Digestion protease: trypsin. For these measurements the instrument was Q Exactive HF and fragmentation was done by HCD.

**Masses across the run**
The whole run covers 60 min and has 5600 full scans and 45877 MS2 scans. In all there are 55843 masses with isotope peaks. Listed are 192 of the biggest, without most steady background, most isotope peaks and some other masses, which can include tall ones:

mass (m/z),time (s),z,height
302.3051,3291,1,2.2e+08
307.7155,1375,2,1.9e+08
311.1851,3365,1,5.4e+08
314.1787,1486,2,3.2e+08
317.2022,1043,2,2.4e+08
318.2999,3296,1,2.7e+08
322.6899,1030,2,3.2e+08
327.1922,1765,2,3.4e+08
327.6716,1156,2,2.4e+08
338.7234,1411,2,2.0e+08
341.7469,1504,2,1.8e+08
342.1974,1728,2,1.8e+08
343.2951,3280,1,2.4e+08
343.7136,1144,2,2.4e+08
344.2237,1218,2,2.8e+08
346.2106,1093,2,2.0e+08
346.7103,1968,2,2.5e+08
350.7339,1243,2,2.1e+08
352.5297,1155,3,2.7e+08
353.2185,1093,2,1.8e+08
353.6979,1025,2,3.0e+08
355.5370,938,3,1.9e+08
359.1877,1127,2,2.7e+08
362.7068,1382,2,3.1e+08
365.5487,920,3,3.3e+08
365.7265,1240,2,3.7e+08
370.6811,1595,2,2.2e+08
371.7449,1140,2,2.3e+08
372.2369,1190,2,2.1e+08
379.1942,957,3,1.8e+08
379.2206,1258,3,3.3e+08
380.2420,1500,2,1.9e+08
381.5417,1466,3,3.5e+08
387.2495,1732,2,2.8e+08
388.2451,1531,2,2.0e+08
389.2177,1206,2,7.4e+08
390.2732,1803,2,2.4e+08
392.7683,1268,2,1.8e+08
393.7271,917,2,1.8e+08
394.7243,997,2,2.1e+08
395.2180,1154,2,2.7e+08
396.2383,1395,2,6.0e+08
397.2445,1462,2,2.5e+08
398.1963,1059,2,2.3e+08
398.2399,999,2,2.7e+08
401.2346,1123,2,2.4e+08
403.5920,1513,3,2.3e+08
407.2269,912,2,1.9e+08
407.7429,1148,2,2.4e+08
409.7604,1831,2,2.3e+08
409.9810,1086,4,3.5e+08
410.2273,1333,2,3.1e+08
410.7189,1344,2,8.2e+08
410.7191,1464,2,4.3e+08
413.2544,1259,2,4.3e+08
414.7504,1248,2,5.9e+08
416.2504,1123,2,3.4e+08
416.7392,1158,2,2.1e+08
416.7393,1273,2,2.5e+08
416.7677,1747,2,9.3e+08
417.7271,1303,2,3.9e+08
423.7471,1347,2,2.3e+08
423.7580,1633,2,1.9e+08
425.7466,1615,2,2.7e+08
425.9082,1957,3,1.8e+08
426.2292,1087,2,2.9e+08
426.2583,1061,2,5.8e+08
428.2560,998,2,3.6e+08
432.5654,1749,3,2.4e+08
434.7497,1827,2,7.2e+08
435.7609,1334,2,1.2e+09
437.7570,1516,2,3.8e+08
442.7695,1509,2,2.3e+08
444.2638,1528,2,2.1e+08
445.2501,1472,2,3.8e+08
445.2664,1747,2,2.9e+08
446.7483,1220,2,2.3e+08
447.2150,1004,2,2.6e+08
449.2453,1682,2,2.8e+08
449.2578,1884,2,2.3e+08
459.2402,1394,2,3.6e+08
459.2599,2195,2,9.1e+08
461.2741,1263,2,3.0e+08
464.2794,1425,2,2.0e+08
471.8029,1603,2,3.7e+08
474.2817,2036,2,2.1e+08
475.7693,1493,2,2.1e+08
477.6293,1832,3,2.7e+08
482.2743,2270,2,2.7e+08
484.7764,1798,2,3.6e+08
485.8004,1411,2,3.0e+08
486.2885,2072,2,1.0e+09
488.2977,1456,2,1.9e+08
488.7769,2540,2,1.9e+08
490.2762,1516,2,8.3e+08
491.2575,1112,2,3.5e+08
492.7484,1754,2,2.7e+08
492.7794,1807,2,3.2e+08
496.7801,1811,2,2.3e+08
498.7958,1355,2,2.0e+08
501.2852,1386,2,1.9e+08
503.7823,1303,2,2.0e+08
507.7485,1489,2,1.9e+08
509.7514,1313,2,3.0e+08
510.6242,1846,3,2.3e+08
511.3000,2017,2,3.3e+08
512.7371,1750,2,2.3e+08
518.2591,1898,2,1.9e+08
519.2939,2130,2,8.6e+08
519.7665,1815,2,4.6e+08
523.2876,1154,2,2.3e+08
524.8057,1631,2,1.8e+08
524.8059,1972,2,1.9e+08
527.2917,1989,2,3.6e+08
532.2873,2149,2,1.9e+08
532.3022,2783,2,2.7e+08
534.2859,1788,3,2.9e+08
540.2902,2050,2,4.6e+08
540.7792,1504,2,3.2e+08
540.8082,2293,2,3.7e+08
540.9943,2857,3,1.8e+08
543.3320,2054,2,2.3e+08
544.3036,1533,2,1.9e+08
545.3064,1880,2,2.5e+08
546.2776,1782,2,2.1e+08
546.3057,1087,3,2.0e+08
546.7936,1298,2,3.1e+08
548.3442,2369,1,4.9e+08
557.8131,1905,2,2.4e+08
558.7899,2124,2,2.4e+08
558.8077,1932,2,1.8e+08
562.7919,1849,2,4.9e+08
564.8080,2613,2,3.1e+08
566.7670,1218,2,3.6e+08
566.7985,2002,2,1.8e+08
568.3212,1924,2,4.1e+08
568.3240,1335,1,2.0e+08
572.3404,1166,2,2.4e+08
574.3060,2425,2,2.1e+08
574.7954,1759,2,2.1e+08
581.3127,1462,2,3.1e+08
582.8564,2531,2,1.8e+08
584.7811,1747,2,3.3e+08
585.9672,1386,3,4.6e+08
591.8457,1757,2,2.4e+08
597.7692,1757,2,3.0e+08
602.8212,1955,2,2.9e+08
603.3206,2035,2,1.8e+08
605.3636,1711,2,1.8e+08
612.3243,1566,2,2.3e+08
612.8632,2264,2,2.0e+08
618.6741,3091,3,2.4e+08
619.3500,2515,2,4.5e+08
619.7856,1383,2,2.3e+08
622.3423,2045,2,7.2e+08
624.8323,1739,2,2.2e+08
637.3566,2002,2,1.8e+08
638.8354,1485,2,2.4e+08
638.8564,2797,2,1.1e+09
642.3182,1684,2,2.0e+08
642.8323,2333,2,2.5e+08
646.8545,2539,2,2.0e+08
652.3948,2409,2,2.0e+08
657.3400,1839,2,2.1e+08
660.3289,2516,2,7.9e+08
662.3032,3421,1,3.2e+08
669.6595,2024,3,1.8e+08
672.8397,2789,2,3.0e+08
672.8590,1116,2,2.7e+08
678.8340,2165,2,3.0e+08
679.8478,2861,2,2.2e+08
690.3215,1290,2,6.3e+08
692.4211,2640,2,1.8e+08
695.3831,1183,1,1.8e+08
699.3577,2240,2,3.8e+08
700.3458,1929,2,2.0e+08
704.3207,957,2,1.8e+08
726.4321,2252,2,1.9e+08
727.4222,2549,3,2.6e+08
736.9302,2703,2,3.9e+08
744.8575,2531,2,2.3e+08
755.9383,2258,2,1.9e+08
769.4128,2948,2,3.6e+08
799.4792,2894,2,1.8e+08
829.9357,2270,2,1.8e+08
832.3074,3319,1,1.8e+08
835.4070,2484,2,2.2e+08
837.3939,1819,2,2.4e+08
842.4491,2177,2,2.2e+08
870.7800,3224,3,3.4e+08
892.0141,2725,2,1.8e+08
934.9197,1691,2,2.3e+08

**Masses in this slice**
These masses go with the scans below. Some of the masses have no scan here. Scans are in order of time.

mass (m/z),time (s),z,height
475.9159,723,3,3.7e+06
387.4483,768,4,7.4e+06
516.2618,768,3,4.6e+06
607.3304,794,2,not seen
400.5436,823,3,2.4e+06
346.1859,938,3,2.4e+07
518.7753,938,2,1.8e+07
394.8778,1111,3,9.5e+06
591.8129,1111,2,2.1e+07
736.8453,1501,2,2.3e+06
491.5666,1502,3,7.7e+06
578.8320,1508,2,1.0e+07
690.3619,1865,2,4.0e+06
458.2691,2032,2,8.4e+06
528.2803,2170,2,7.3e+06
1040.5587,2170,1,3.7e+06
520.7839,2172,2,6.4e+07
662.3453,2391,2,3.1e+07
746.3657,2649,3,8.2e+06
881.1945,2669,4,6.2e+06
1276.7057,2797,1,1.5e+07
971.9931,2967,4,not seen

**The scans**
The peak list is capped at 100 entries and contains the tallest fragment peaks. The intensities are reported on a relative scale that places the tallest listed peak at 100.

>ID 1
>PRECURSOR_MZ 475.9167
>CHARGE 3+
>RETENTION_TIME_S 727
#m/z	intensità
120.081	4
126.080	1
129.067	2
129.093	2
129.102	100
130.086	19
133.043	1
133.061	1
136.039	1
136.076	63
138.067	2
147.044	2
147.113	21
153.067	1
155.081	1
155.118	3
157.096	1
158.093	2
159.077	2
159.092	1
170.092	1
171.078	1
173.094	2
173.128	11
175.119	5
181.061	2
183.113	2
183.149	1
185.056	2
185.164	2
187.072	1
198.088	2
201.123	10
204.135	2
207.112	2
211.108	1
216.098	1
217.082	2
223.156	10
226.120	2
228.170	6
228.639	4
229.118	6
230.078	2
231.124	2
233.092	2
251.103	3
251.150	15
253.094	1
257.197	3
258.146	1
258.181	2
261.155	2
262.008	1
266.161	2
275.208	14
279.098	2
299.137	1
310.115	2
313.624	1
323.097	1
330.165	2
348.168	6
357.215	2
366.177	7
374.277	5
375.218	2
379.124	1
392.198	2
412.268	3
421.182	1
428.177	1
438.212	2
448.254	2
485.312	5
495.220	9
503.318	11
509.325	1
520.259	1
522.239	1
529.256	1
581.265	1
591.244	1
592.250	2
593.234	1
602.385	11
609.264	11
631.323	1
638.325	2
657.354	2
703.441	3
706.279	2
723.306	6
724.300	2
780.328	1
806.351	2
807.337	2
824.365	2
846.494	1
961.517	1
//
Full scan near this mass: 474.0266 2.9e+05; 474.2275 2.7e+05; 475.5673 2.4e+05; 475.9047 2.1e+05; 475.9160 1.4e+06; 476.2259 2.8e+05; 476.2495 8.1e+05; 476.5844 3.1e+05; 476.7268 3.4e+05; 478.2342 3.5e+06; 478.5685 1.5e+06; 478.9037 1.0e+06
ID: HLDENNTVEVKK (firm, 99%)
Fragment annotation: 129.10 y(1)-H2O, 147.11 y(1), 130.09 y(1)-NH3, 251.15 b(2), 275.21 y(2), 503.32 y(4), 602.39 y(5), 609.26 b(5), 223.16 a(2), 495.22 b(4), 366.18 b(3), 723.31 b(6), 348.17 b(3)-H2O, 374.28 y(3), 485.31 y(4)-H2O, 257.20 y(2)-H2O, 703.44 y(6), 706.28 b(6)-NH3, 330.17 internal TVE, 357.22 internal EVK, 806.35 b(7)-H2O, 258.18 y(2)-NH3, 824.37 b(7), 807.34 b(7)-NH3, 591.24 b(5)-H2O, 126.08 b(2)^2+, 581.27 a(5)

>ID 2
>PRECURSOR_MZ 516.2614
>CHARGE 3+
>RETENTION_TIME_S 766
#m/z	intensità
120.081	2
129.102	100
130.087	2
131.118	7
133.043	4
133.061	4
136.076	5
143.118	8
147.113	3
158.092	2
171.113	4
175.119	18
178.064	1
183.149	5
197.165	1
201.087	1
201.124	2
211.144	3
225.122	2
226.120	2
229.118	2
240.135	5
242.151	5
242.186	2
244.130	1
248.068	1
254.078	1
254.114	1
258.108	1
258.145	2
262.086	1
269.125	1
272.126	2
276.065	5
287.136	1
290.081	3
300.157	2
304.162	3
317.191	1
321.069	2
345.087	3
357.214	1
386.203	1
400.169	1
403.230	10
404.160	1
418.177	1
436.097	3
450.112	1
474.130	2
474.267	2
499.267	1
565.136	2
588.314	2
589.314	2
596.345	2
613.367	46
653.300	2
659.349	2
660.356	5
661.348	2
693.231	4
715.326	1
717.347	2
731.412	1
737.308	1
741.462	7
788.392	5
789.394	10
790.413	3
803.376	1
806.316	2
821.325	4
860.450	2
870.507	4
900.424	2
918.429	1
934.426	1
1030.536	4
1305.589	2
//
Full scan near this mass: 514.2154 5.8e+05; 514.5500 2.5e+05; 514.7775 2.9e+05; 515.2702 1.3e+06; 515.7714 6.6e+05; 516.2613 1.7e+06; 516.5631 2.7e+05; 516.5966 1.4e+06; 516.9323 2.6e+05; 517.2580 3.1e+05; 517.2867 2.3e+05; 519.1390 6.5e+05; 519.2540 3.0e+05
ID: IKDC[Carbamidomethyl]C[Carbamidomethyl]EKPIVER (firm, 99%)
Fragment annotation: 613.37 y(5), 175.12 y(1), 403.23 y(3), 741.46 y(6), 133.04 immonium C(cam), 1030.54 y(8), 870.51 y(7), 304.16 y(2), 436.10 internal DC[Carbamidomethyl]C[Carbamidomethyl], 158.09 y(1)-NH3, 596.35 y(5)-NH3, 717.35 y(11)^2+, 565.14 internal DC[Carbamidomethyl]C[Carbamidomethyl]E, 806.32 b(6), 653.30 y(10)^2+, 1305.59 y(10), 242.19 b(2), 386.20 y(3)-NH3, 450.11 internal C[Carbamidomethyl]C[Carbamidomethyl]E, 287.14 y(2)-NH3, 357.21 b(3), 404.16 internal KDC[Carbamidomethyl], 418.18 internal C[Carbamidomethyl]EK

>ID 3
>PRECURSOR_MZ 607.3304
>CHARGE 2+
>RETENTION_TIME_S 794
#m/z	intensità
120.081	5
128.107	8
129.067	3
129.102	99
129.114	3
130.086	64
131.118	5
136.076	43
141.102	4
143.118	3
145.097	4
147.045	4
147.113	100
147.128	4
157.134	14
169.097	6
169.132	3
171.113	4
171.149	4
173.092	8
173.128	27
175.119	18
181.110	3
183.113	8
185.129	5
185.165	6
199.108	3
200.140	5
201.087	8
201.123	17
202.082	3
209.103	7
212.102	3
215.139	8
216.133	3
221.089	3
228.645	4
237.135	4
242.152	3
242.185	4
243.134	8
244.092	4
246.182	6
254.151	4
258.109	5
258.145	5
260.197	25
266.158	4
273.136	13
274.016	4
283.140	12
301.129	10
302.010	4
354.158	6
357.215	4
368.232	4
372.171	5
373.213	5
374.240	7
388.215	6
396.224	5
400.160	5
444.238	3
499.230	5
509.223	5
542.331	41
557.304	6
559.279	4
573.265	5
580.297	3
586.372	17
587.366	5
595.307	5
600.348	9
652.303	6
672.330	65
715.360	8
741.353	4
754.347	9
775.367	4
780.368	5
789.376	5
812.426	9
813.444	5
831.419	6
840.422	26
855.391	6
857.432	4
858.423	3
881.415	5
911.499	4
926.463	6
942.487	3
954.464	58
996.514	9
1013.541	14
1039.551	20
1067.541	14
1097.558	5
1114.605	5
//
ID: VTAERNPADLK (good, 95%)
Fragment annotation: 147.11 y(1), 129.10 y(1)-H2O, 130.09 y(1)-NH3, 954.46 b(9), 173.13 a(2), 260.20 y(2), 1039.55 a(10), 201.12 b(2), 1067.54 b(10), 1013.54 y(9), 283.14 internal NPA, 996.51 y(9)-NH3, 183.11 b(2)-H2O, 557.30 b(5), 926.46 a(9), 1114.61 y(10), 813.44 y(7), 1097.56 y(10)-NH3, 254.15 b(3)-H2O, 242.19 y(2)-H2O, 357.22 y(3)-H2O, 942.49 y(8), 129.11 immonium R

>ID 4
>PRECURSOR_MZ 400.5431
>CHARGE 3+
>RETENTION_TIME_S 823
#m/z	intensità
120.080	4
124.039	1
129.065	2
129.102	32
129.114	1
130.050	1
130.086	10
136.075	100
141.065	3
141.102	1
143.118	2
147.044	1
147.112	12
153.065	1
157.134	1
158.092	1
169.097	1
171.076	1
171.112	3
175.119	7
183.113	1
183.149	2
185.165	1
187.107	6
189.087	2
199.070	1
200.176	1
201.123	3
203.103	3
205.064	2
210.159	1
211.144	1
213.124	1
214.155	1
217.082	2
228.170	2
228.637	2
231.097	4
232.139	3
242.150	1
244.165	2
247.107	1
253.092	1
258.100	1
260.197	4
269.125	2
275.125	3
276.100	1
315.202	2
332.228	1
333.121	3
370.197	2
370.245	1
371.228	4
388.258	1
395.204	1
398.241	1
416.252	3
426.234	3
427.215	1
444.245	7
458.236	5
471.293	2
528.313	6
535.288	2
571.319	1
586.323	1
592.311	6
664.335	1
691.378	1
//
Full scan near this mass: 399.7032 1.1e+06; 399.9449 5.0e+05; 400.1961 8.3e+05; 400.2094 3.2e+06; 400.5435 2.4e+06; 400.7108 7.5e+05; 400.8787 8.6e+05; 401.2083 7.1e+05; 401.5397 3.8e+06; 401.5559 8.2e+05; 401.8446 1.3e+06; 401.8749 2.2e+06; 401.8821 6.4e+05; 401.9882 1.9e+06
ID: KVSEYGM[Oxidation]QLK with an M+1 precursor (firm, 99%)
Fragment annotation: 136.08 immonium Y, 129.10 y(1)-H2O, 147.11 y(1), 130.09 y(1)-NH3, 444.25 b(4), 592.31 y(5), 187.11 internal VS, 528.31 y(5)-CH4SO, 260.20 y(2), 371.23 y(3)-NH3, 416.25 a(4), 333.12 internal GM[Oxidation]Q, 426.23 b(4)-H2O, 189.09 internal SE-CO, 205.06 internal GM[Oxidation], 228.17 b(2), 535.29 y(4), 315.20 b(3), 471.29 y(4)-CH4SO, 217.08 internal SE, 210.16 b(2)-H2O, 370.25 y(3)-H2O, 211.14 b(2)-NH3, 276.10 internal M[Oxidation]Q, 200.18 a(2), 388.26 y(3), 169.10 internal VS-H2O, 691.38 y(6)-CH4SO, 427.22 b(4)-NH3, 242.15 internal QL, 199.07 internal SE-H2O, 664.34 b(6), 214.16 internal QL-CO

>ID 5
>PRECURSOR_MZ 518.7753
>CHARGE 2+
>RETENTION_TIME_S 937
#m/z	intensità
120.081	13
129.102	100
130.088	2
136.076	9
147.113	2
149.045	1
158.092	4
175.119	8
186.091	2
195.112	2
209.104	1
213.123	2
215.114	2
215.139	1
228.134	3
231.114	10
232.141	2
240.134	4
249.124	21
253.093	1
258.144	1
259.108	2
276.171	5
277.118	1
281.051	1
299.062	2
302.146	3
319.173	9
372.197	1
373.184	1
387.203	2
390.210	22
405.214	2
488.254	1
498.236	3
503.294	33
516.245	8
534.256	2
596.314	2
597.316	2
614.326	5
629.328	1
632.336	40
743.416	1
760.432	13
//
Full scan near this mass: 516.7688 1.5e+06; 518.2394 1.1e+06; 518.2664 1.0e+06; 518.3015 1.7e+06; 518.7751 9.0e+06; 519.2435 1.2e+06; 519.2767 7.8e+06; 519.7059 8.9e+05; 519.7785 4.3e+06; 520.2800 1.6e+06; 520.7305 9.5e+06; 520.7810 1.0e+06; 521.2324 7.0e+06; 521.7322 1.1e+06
ID: EFKELASGR (firm, 99%)
Fragment annotation: 632.34 y(6), 503.29 y(5), 390.21 y(4), 249.12 a(2), 760.43 y(7), 120.08 immonium F, 319.17 y(3), 516.25 b(4)-H2O, 175.12 y(1), 614.33 y(6)-H2O, 276.17 internal FK, 158.09 y(1)-NH3, 240.13 internal KE-H2O, 302.15 y(3)-NH3, 534.26 b(4), 259.11 b(2)-H2O, 232.14 y(2), 387.20 b(3)-H2O, 215.11 y(2)-NH3, 405.21 b(3), 373.18 y(4)-NH3, 629.33 b(5)-H2O, 277.12 b(2), 258.14 internal KE, 372.20 y(4)-H2O

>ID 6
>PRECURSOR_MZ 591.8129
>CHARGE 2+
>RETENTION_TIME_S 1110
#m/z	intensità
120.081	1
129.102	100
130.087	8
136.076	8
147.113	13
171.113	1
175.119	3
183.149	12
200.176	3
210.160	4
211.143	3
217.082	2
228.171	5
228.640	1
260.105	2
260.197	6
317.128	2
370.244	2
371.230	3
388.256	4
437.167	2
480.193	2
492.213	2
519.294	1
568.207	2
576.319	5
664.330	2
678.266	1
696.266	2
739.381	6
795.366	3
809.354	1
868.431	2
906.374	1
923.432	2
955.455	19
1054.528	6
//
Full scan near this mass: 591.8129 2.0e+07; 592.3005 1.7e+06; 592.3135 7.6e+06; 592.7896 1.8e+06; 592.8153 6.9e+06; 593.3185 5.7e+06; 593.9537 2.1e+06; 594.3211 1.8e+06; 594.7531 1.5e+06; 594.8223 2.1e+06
ID: KVSEYGMQLK (firm, 99%)
Fragment annotation: 129.10 y(1)-H2O, 955.46 y(8), 147.11 y(1), 130.09 y(1)-NH3, 136.08 immonium Y, 739.38 y(6), 1054.53 y(9), 260.20 y(2), 228.17 b(2), 576.32 y(5), 210.16 b(2)-H2O, 388.26 y(3), 200.18 a(2), 795.37 b(7), 371.23 y(3)-NH3, 211.14 b(2)-NH3, 317.13 internal GMQ, 370.24 y(3)-H2O, 923.43 b(8), 868.43 y(7), 480.19 internal YGMQ, 260.11 internal MQ, 664.33 b(6), 437.17 internal SEYG, 217.08 internal SE, 519.29 y(4)

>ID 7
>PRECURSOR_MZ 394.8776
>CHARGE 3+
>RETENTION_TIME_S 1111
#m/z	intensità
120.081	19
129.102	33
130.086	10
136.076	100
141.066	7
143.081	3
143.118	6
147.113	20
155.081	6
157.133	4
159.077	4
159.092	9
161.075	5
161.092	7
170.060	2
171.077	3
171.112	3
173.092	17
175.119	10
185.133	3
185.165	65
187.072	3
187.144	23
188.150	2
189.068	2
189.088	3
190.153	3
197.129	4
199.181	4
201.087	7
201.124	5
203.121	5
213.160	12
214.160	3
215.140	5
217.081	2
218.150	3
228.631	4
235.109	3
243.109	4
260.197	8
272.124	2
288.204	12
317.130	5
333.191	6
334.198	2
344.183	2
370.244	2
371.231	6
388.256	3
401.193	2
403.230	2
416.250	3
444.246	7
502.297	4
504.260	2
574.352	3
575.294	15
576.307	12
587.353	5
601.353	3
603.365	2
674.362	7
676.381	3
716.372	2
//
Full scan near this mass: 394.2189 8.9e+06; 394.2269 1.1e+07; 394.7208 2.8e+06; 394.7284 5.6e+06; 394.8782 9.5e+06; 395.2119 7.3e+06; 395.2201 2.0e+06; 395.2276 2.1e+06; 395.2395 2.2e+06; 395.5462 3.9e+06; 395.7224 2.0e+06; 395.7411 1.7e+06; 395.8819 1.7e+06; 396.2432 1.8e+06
Same neutral mass as scan 6, at another charge and at about the same time. The peaks in common include scan 6's y(1), y(2) and y(3).
ID: KVSEYGMQLK (firm, 98%)
Fragment annotation: 136.08 immonium Y, 129.10 y(1)-H2O, 147.11 y(1), 130.09 y(1)-NH3, 260.20 y(2), 444.25 b(4), 371.23 y(3)-NH3, 317.13 internal GMQ, 388.26 y(3), 416.25 a(4), 370.24 y(3)-H2O

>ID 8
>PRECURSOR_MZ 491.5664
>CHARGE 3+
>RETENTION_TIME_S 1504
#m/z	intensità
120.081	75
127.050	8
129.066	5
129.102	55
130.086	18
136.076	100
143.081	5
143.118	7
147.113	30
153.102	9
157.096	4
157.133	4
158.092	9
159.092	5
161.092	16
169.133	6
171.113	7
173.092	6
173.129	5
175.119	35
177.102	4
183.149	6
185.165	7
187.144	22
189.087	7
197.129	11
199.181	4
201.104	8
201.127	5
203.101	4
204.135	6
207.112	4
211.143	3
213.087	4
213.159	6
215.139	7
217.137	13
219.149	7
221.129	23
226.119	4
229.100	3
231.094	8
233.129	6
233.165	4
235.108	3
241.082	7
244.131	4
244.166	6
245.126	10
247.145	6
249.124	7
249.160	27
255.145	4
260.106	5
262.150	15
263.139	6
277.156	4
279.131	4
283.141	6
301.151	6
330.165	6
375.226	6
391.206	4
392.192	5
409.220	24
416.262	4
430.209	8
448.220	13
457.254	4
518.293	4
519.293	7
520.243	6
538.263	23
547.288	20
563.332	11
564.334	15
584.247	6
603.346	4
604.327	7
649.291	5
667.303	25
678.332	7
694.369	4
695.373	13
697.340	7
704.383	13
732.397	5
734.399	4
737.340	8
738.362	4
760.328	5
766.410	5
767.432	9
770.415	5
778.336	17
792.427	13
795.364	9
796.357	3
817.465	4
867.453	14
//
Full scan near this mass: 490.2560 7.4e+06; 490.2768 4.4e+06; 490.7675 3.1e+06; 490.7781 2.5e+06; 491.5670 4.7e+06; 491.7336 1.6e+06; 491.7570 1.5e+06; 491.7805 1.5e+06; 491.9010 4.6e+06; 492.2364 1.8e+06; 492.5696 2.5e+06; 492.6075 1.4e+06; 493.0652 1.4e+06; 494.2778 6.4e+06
ID: GDKFVMQEEFSR (firm, 99%)
Fragment annotation: 120.08 immonium F, 175.12 y(1), 667.30 y(5), 409.22 y(3), 538.26 y(4), 547.29 b(5), 778.34 y(6)-NH3, 262.15 y(2), 448.22 b(4), 245.13 y(2)-NH3, 795.36 y(6), 158.09 y(1)-NH3, 430.21 b(4)-H2O, 519.29 a(5), 678.33 b(6), 301.15 b(3), 283.14 b(3)-H2O, 649.29 y(5)-H2O, 392.19 y(3)-NH3, 391.21 y(3)-H2O

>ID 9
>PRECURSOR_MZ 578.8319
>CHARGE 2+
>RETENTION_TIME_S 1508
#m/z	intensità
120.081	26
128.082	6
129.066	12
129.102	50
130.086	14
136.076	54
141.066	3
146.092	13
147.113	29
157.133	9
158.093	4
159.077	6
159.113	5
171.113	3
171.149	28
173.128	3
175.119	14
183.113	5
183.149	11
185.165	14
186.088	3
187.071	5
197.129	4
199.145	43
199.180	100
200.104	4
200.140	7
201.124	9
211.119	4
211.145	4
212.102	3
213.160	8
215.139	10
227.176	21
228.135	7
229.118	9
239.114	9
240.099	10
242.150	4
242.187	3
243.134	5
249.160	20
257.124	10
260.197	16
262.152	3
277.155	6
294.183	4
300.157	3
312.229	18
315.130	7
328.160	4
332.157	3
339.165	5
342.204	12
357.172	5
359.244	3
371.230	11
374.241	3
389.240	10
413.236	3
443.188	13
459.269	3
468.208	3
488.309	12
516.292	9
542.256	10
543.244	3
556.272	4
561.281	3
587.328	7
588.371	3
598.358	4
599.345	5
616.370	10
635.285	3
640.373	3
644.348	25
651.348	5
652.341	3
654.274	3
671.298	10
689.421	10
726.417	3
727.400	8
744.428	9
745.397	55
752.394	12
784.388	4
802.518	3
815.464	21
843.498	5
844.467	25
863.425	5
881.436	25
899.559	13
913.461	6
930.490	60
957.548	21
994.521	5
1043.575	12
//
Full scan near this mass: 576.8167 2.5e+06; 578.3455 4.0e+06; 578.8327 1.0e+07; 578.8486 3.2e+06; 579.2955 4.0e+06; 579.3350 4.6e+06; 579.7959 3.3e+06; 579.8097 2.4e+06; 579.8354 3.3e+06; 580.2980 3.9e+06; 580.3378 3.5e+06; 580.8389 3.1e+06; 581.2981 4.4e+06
ID: LLDAQQVEIK (firm, 99%)
Fragment annotation: 199.18 a(2), 930.49 y(8), 129.10 y(1)-H2O, 147.11 y(1), 815.46 y(7), 227.18 b(2), 260.20 y(2), 130.09 y(1)-NH3, 443.19 internal DAQQ, 488.31 y(4), 342.20 b(3), 1043.58 y(9), 371.23 y(3)-H2O, 616.37 y(5), 389.24 y(3), 744.43 y(6), 727.40 y(6)-NH3, 315.13 internal DAQ, 913.46 y(8)-NH3, 651.35 b(6)-H2O, 599.35 y(5)-NH3, 328.16 internal AQQ, 598.36 y(5)-H2O, 242.19 y(2)-H2O, 413.24 b(4), 726.42 y(6)-H2O, 300.16 internal LDA

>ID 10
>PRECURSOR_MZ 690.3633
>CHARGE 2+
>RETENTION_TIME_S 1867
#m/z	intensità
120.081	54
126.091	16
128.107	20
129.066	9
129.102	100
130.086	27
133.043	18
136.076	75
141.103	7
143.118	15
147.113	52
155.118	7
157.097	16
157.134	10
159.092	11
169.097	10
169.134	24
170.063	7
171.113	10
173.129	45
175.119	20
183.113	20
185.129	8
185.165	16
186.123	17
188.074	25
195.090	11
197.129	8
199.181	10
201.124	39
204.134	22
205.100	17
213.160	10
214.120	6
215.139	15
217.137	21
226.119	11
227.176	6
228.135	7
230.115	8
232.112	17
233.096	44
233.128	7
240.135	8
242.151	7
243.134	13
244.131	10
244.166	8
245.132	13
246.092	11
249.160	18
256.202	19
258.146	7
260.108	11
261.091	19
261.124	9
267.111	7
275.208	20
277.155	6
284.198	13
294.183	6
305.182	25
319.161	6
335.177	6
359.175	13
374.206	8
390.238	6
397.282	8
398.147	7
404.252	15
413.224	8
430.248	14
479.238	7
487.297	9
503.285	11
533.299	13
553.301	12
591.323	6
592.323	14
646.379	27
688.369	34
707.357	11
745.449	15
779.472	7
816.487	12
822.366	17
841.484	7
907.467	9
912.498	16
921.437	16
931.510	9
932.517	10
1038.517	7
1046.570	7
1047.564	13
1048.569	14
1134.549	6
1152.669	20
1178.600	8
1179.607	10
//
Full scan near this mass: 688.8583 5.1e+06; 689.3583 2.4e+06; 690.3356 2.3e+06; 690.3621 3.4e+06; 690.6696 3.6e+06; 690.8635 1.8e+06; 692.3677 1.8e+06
ID: VTMNDAVLEVTGK with an M+3 precursor (firm, 99%)
Fragment annotation: 129.10 y(1)-H2O, 147.11 y(1), 173.13 a(2), 201.12 b(2), 130.09 y(1)-NH3, 646.38 y(6), 305.18 y(3), 204.13 y(2), 183.11 b(2)-H2O, 186.12 y(2)-H2O, 745.45 y(7), 404.25 y(4), 284.20 internal AVL, 533.30 y(5), 816.49 y(8), 932.52 y(9) isotope, 931.51 y(9), 240.14 internal VTG-H2O, 258.15 internal VTG

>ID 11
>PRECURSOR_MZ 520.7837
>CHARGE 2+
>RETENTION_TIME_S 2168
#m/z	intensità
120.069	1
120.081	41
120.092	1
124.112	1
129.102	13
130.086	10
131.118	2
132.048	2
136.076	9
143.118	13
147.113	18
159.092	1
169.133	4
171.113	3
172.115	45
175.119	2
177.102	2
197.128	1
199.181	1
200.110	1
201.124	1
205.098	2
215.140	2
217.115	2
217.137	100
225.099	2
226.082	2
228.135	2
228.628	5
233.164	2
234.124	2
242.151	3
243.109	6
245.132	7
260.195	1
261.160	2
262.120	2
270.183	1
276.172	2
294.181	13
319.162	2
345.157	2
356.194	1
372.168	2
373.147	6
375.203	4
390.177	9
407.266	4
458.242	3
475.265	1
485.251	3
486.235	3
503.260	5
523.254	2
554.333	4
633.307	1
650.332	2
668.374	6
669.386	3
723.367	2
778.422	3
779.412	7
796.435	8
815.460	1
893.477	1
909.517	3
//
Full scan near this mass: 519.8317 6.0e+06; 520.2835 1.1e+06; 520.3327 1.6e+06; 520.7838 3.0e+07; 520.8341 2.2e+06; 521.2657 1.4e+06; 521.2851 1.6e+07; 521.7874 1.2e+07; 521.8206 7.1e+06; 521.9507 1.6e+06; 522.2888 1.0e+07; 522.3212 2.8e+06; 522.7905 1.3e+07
ID: MIQNFLFK (firm, 99%)
Fragment annotation: 217.14 a(2), 120.08 immonium F, 147.11 y(1), 129.10 y(1)-H2O, 294.18 y(2), 130.09 y(1)-NH3, 390.18 internal QNF, 796.44 y(6), 779.41 y(6)-NH3, 245.13 b(2), 243.11 internal QN, 668.37 y(5), 503.26 internal IQNF, 375.20 internal NFL, 554.33 y(4), 407.27 y(3), 909.52 y(7), 242.15 internal IQ, 262.12 internal NF, 234.12 internal NF-CO, 233.16 internal FL-CO, 261.16 internal FL, 276.17 y(2)-H2O, 356.19 internal IQN

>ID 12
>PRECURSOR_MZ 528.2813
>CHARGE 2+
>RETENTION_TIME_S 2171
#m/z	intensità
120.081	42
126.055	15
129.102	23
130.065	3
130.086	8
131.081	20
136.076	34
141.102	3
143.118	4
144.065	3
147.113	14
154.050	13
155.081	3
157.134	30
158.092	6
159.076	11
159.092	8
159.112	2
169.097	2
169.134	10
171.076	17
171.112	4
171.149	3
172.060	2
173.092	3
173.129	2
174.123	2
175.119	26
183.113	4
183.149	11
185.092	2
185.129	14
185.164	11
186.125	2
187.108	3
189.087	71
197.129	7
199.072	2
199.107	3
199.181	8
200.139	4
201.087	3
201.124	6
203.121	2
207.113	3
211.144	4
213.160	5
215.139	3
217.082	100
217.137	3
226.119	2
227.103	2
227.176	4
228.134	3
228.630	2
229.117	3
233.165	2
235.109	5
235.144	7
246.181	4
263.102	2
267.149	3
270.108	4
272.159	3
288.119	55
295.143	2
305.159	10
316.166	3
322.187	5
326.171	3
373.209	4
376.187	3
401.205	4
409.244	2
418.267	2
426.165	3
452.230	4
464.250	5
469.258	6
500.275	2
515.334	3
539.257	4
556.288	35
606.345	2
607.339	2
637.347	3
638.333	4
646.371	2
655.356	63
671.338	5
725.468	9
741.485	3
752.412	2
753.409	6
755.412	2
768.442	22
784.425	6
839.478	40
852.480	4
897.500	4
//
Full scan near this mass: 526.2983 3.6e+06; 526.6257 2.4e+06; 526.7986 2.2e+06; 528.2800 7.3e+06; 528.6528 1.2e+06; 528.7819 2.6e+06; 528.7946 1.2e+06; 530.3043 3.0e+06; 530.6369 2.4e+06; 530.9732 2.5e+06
ID: SEAIVSFFR (firm, 99%)
Fragment annotation: 217.08 b(2), 189.09 a(2), 655.36 y(5), 288.12 b(3), 120.08 immonium F, 839.48 y(7), 556.29 y(4), 157.13 internal AI-CO, 175.12 y(1), 768.44 y(6), 185.13 internal AI, 185.16 internal IV-CO, 305.16 y(2)-NH3, 158.09 y(1)-NH3, 469.26 y(3), 235.11 internal SF, 213.16 internal IV, 322.19 y(2), 401.21 b(4), 539.26 y(4)-NH3, 373.21 a(4), 452.23 y(3)-NH3, 638.33 y(5)-NH3, 270.11 b(3)-H2O, 207.11 internal SF-CO, 267.15 internal FF-CO, 201.09 internal EA, 187.11 internal VS, 637.35 y(5)-H2O, 173.09 internal EA-CO, 169.10 internal VS-H2O, 295.14 internal FF, 500.28 b(5), 159.11 internal VS-CO, 199.07 b(2)-H2O

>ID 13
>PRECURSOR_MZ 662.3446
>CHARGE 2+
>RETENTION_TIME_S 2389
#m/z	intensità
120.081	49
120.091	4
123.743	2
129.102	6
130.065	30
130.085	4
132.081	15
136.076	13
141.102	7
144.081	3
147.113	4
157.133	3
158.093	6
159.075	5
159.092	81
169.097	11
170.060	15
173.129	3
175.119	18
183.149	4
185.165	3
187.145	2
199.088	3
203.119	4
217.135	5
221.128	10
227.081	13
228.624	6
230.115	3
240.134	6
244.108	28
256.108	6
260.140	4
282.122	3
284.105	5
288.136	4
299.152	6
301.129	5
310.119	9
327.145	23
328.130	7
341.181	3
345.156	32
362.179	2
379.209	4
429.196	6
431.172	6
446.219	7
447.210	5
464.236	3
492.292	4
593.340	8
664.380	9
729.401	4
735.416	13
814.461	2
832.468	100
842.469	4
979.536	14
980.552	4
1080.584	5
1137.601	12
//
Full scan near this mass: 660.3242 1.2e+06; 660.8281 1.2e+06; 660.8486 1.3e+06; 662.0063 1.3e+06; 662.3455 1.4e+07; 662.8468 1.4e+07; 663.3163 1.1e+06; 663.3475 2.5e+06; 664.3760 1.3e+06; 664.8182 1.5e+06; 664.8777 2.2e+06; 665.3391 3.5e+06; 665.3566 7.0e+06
ID: WGTFPAATLGFR (firm, 99%)
Fragment annotation: 832.47 y(8), 159.09 immonium W, 120.08 immonium F, 345.16 b(3), 244.11 b(2), 327.15 b(3)-H2O, 175.12 y(1), 979.54 y(9), 735.42 y(7), 1137.60 y(11), 169.10 internal PA, 664.38 y(6), 593.34 y(5), 141.10 internal PA-CO, 158.09 y(1)-NH3, 240.13 internal PAA, 1080.58 y(10), 159.08 internal GT, 492.29 y(4), 379.21 y(3), 341.18 internal PAAT, 362.18 y(3)-NH3, 814.46 y(8)-H2O

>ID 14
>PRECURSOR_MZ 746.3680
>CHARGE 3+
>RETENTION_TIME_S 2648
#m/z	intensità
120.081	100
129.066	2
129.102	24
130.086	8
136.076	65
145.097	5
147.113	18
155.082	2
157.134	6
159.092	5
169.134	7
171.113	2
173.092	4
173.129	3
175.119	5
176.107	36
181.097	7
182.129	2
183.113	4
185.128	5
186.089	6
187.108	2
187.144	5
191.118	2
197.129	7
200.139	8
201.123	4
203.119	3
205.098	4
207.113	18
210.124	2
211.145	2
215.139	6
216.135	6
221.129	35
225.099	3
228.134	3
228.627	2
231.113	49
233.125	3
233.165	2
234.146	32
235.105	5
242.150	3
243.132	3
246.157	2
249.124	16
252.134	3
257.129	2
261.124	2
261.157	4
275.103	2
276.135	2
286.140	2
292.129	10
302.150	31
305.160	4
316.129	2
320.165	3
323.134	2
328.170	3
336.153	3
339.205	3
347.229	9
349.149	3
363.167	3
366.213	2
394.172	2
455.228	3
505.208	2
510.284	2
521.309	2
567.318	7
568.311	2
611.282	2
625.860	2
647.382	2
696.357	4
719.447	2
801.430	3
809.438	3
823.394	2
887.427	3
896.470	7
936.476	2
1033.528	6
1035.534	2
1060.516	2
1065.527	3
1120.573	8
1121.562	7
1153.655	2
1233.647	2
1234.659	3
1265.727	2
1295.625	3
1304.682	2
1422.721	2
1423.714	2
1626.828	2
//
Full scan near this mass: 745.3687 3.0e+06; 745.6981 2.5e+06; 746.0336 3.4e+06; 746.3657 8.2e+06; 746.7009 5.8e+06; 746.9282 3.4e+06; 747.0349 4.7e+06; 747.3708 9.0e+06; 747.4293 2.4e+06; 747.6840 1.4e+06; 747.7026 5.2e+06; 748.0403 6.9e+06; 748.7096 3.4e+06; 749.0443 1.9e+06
ID: FTAYQGFDALSHSLEGYISK with an M+3 precursor (firm, 99%)
Fragment annotation: 120.08 immonium F, 136.08 immonium Y, 231.11 b(2)-H2O, 221.13 a(2), 234.15 y(2), 302.15 b(3)-H2O, 129.10 y(1)-H2O, 147.11 y(1), 249.12 b(2), 292.13 internal YQ, 347.23 y(3), 1120.57 y(10), 130.09 y(1)-NH3, 896.47 y(8), 567.32 y(5), 186.09 internal QG, 1033.53 y(9), 157.13 internal AL-CO, 216.14 y(2)-H2O, 215.14 internal LE-CO, 145.10 internal TA-CO, 185.13 internal AL, 201.12 internal LS, 696.36 y(6), 183.11 internal LS-H2O, 205.10 internal GF, 173.09 internal TA, 320.17 b(3), 363.17 internal AYQ, 225.10 internal SH, 809.44 y(7), 1234.66 y(11) isotope, 349.15 internal YQG, 243.13 internal LE, 336.15 internal TAY, 173.13 internal LS-CO, 1233.65 y(11), 155.08 internal TA-H2O, 1304.68 y(12), 611.28 b(5)

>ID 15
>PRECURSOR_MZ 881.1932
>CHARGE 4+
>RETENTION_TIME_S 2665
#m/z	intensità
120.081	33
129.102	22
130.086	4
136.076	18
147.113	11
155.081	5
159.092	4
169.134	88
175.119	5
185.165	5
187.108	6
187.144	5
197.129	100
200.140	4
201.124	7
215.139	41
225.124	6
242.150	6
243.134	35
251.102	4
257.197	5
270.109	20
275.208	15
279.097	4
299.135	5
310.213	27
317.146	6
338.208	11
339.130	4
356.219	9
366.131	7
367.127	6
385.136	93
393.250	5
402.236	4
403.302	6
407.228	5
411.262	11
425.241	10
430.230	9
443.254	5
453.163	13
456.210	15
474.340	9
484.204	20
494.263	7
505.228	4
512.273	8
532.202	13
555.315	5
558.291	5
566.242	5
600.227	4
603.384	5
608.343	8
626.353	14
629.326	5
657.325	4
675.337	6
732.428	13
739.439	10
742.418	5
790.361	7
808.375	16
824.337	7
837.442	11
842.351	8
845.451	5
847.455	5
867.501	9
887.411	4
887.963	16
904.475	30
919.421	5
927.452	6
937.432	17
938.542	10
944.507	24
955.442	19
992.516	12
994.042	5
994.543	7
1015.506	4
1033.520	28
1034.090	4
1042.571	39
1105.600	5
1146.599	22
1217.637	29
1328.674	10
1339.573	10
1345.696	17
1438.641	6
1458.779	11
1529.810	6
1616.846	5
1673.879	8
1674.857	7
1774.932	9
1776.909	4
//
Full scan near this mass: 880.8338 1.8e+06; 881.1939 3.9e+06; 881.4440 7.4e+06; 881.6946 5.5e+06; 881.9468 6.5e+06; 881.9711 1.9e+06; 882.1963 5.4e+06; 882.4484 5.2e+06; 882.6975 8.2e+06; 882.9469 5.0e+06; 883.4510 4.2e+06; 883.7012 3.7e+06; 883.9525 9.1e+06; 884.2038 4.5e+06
ID: ELLSSYDFPGDDVPVITGSALQALEGDEEAKKK (firm, 99%)
Fragment annotation: 197.13 internal VP, 385.14 internal PGDD, 169.13 internal VP-CO, 215.14 a(2), 1042.57 y(20)^2+, 243.13 b(2), 120.08 immonium F, 904.48 y(8), 1217.64 y(11), 1033.52 y(9), 310.21 internal PVI, 944.51 y(18)^2+, 129.10 y(1)-H2O, 1146.60 y(10), 270.11 internal PGD, 484.20 internal PGDDV, 955.44 b(8), 136.08 immonium Y, 1345.70 y(12), 937.43 b(8)-H2O, 808.38 b(7), 887.96 y(17)^2+, 275.21 y(2), 732.43 y(6), 453.16 internal SSYD, 338.21 b(3)-H2O, 411.26 internal PVIT, 147.11 y(1), 1458.78 y(13), 837.44 y(16)^2+, 1339.57 b(12), 425.24 b(4)-H2O, 1328.67 y(12)-NH3, 1774.93 y(17), 474.34 y(4), 356.22 b(3), 1673.88 y(16), 512.27 b(5)-H2O, 366.13 internal SYD, 994.54 y(19)^2+ isotope, 790.36 b(7)-H2O, 201.12 internal LS, 225.12 b(2)-H2O, 403.30 y(3), 675.34 b(6)-H2O, 1529.81 y(14), 317.15 internal TGSA, 927.45 a(8), 242.15 internal LQ, 1438.64 b(13), 443.25 b(4), 603.38 y(5), 257.20 y(2)-H2O, 555.32 internal PVITGS, 155.08 internal PG, 994.04 y(19)^2+, 847.46 y(7), 1616.85 y(15), 130.09 y(1)-NH3, 279.10 internal YD, 200.14 internal AK, 251.10 internal SY, 1015.51 y(9)-H2O

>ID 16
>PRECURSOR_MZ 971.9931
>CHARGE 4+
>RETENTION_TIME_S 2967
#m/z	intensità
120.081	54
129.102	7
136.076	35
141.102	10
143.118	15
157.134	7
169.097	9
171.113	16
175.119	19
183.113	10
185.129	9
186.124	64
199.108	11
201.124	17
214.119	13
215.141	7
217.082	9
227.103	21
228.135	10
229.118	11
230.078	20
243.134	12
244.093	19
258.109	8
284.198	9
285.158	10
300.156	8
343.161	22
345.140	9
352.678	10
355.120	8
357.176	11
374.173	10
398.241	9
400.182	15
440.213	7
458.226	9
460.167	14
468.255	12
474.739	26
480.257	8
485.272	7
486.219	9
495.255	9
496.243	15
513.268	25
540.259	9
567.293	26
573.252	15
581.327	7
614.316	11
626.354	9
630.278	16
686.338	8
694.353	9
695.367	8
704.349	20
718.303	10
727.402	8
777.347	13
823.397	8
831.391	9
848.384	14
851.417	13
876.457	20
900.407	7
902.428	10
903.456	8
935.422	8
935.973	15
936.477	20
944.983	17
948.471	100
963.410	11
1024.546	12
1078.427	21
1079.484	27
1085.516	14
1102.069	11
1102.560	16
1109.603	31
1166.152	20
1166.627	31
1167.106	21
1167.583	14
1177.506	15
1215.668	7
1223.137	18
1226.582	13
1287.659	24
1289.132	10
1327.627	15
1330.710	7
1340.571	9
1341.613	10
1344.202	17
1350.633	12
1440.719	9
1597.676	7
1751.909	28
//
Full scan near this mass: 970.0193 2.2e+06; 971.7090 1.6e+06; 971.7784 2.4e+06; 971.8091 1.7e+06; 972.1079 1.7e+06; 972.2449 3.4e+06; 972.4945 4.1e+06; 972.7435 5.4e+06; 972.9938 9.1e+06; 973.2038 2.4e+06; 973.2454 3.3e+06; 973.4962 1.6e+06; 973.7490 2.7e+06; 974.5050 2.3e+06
ID: LGINDLSEQDLLELENTVHPLTLTFMPFHSFGTR (firm, 99%)
Fragment annotation: 948.47 y(8), 120.08 immonium F, 1751.91 y(15), 567.29 y(5), 474.74 y(8)^2+, 513.27 b(5), 1287.66 y(22)^2+, 343.16 internal IND, 704.35 y(6), 230.08 internal ND, 936.48 y(16)-NH3^2+, 876.46 y(15)^2+, 175.12 y(1), 244.09 internal QD, 1223.14 b(22)^2+, 944.98 y(16)^2+, 201.12 internal LS, 1344.20 y(23)^2+, 171.11 b(2), 496.24 b(5)-NH3, 400.18 internal GIND, 1327.63 y(11), 143.12 a(2), 935.97 y(16)-H2O^2+, 460.17 internal SEQD, 1085.52 b(10), 1226.58 y(10), 851.42 y(7), 243.13 internal LE, 1102.07 y(19)^2+, 357.18 internal QDL, 229.12 internal DL, 352.68 y(6)^2+, 228.14 internal IN, 285.16 internal GIN, 183.11 internal LS-H2O, 284.20 b(3), 486.22 internal EQDL, 458.23 internal LSEQ, 495.26 b(5)-H2O, 345.14 internal SEQ, 398.24 b(4), 540.26 y(9)^2+, 217.08 internal SE, 626.35 b(6), 1440.72 b(13), 258.11 internal EQ, 686.34 y(6)-H2O, 480.26 y(4), 695.37 b(7)-H2O, 215.14 internal LT, 485.27 a(5)

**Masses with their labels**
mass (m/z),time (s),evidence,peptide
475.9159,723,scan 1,HLDENNTVEVKK
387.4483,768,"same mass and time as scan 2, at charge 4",IKDC[Carbamidomethyl]C[Carbamidomethyl]EKPIVER
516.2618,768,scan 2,IKDC[Carbamidomethyl]C[Carbamidomethyl]EKPIVER
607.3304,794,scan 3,VTAERNPADLK
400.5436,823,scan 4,KVSEYGM[Oxidation]QLK with an M+1 precursor
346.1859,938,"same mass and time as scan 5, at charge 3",EFKELASGR
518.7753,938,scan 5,EFKELASGR
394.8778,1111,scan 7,KVSEYGMQLK
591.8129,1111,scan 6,KVSEYGMQLK
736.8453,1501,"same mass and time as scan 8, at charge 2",GDKFVMQEEFSR
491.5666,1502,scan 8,GDKFVMQEEFSR
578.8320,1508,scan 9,LLDAQQVEIK
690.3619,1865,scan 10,VTMNDAVLEVTGK with an M+3 precursor
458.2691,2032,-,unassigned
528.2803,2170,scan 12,SEAIVSFFR
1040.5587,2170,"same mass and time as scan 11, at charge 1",MIQNFLFK
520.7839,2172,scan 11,MIQNFLFK
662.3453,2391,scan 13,WGTFPAATLGFR
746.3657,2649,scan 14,FTAYQGFDALSHSLEGYISK with an M+3 precursor
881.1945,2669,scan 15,ELLSSYDFPGDDVPVITGSALQALEGDEEAKKK
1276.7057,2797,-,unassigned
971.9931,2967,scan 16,LGINDLSEQDLLELENTVHPLTLTFMPFHSFGTR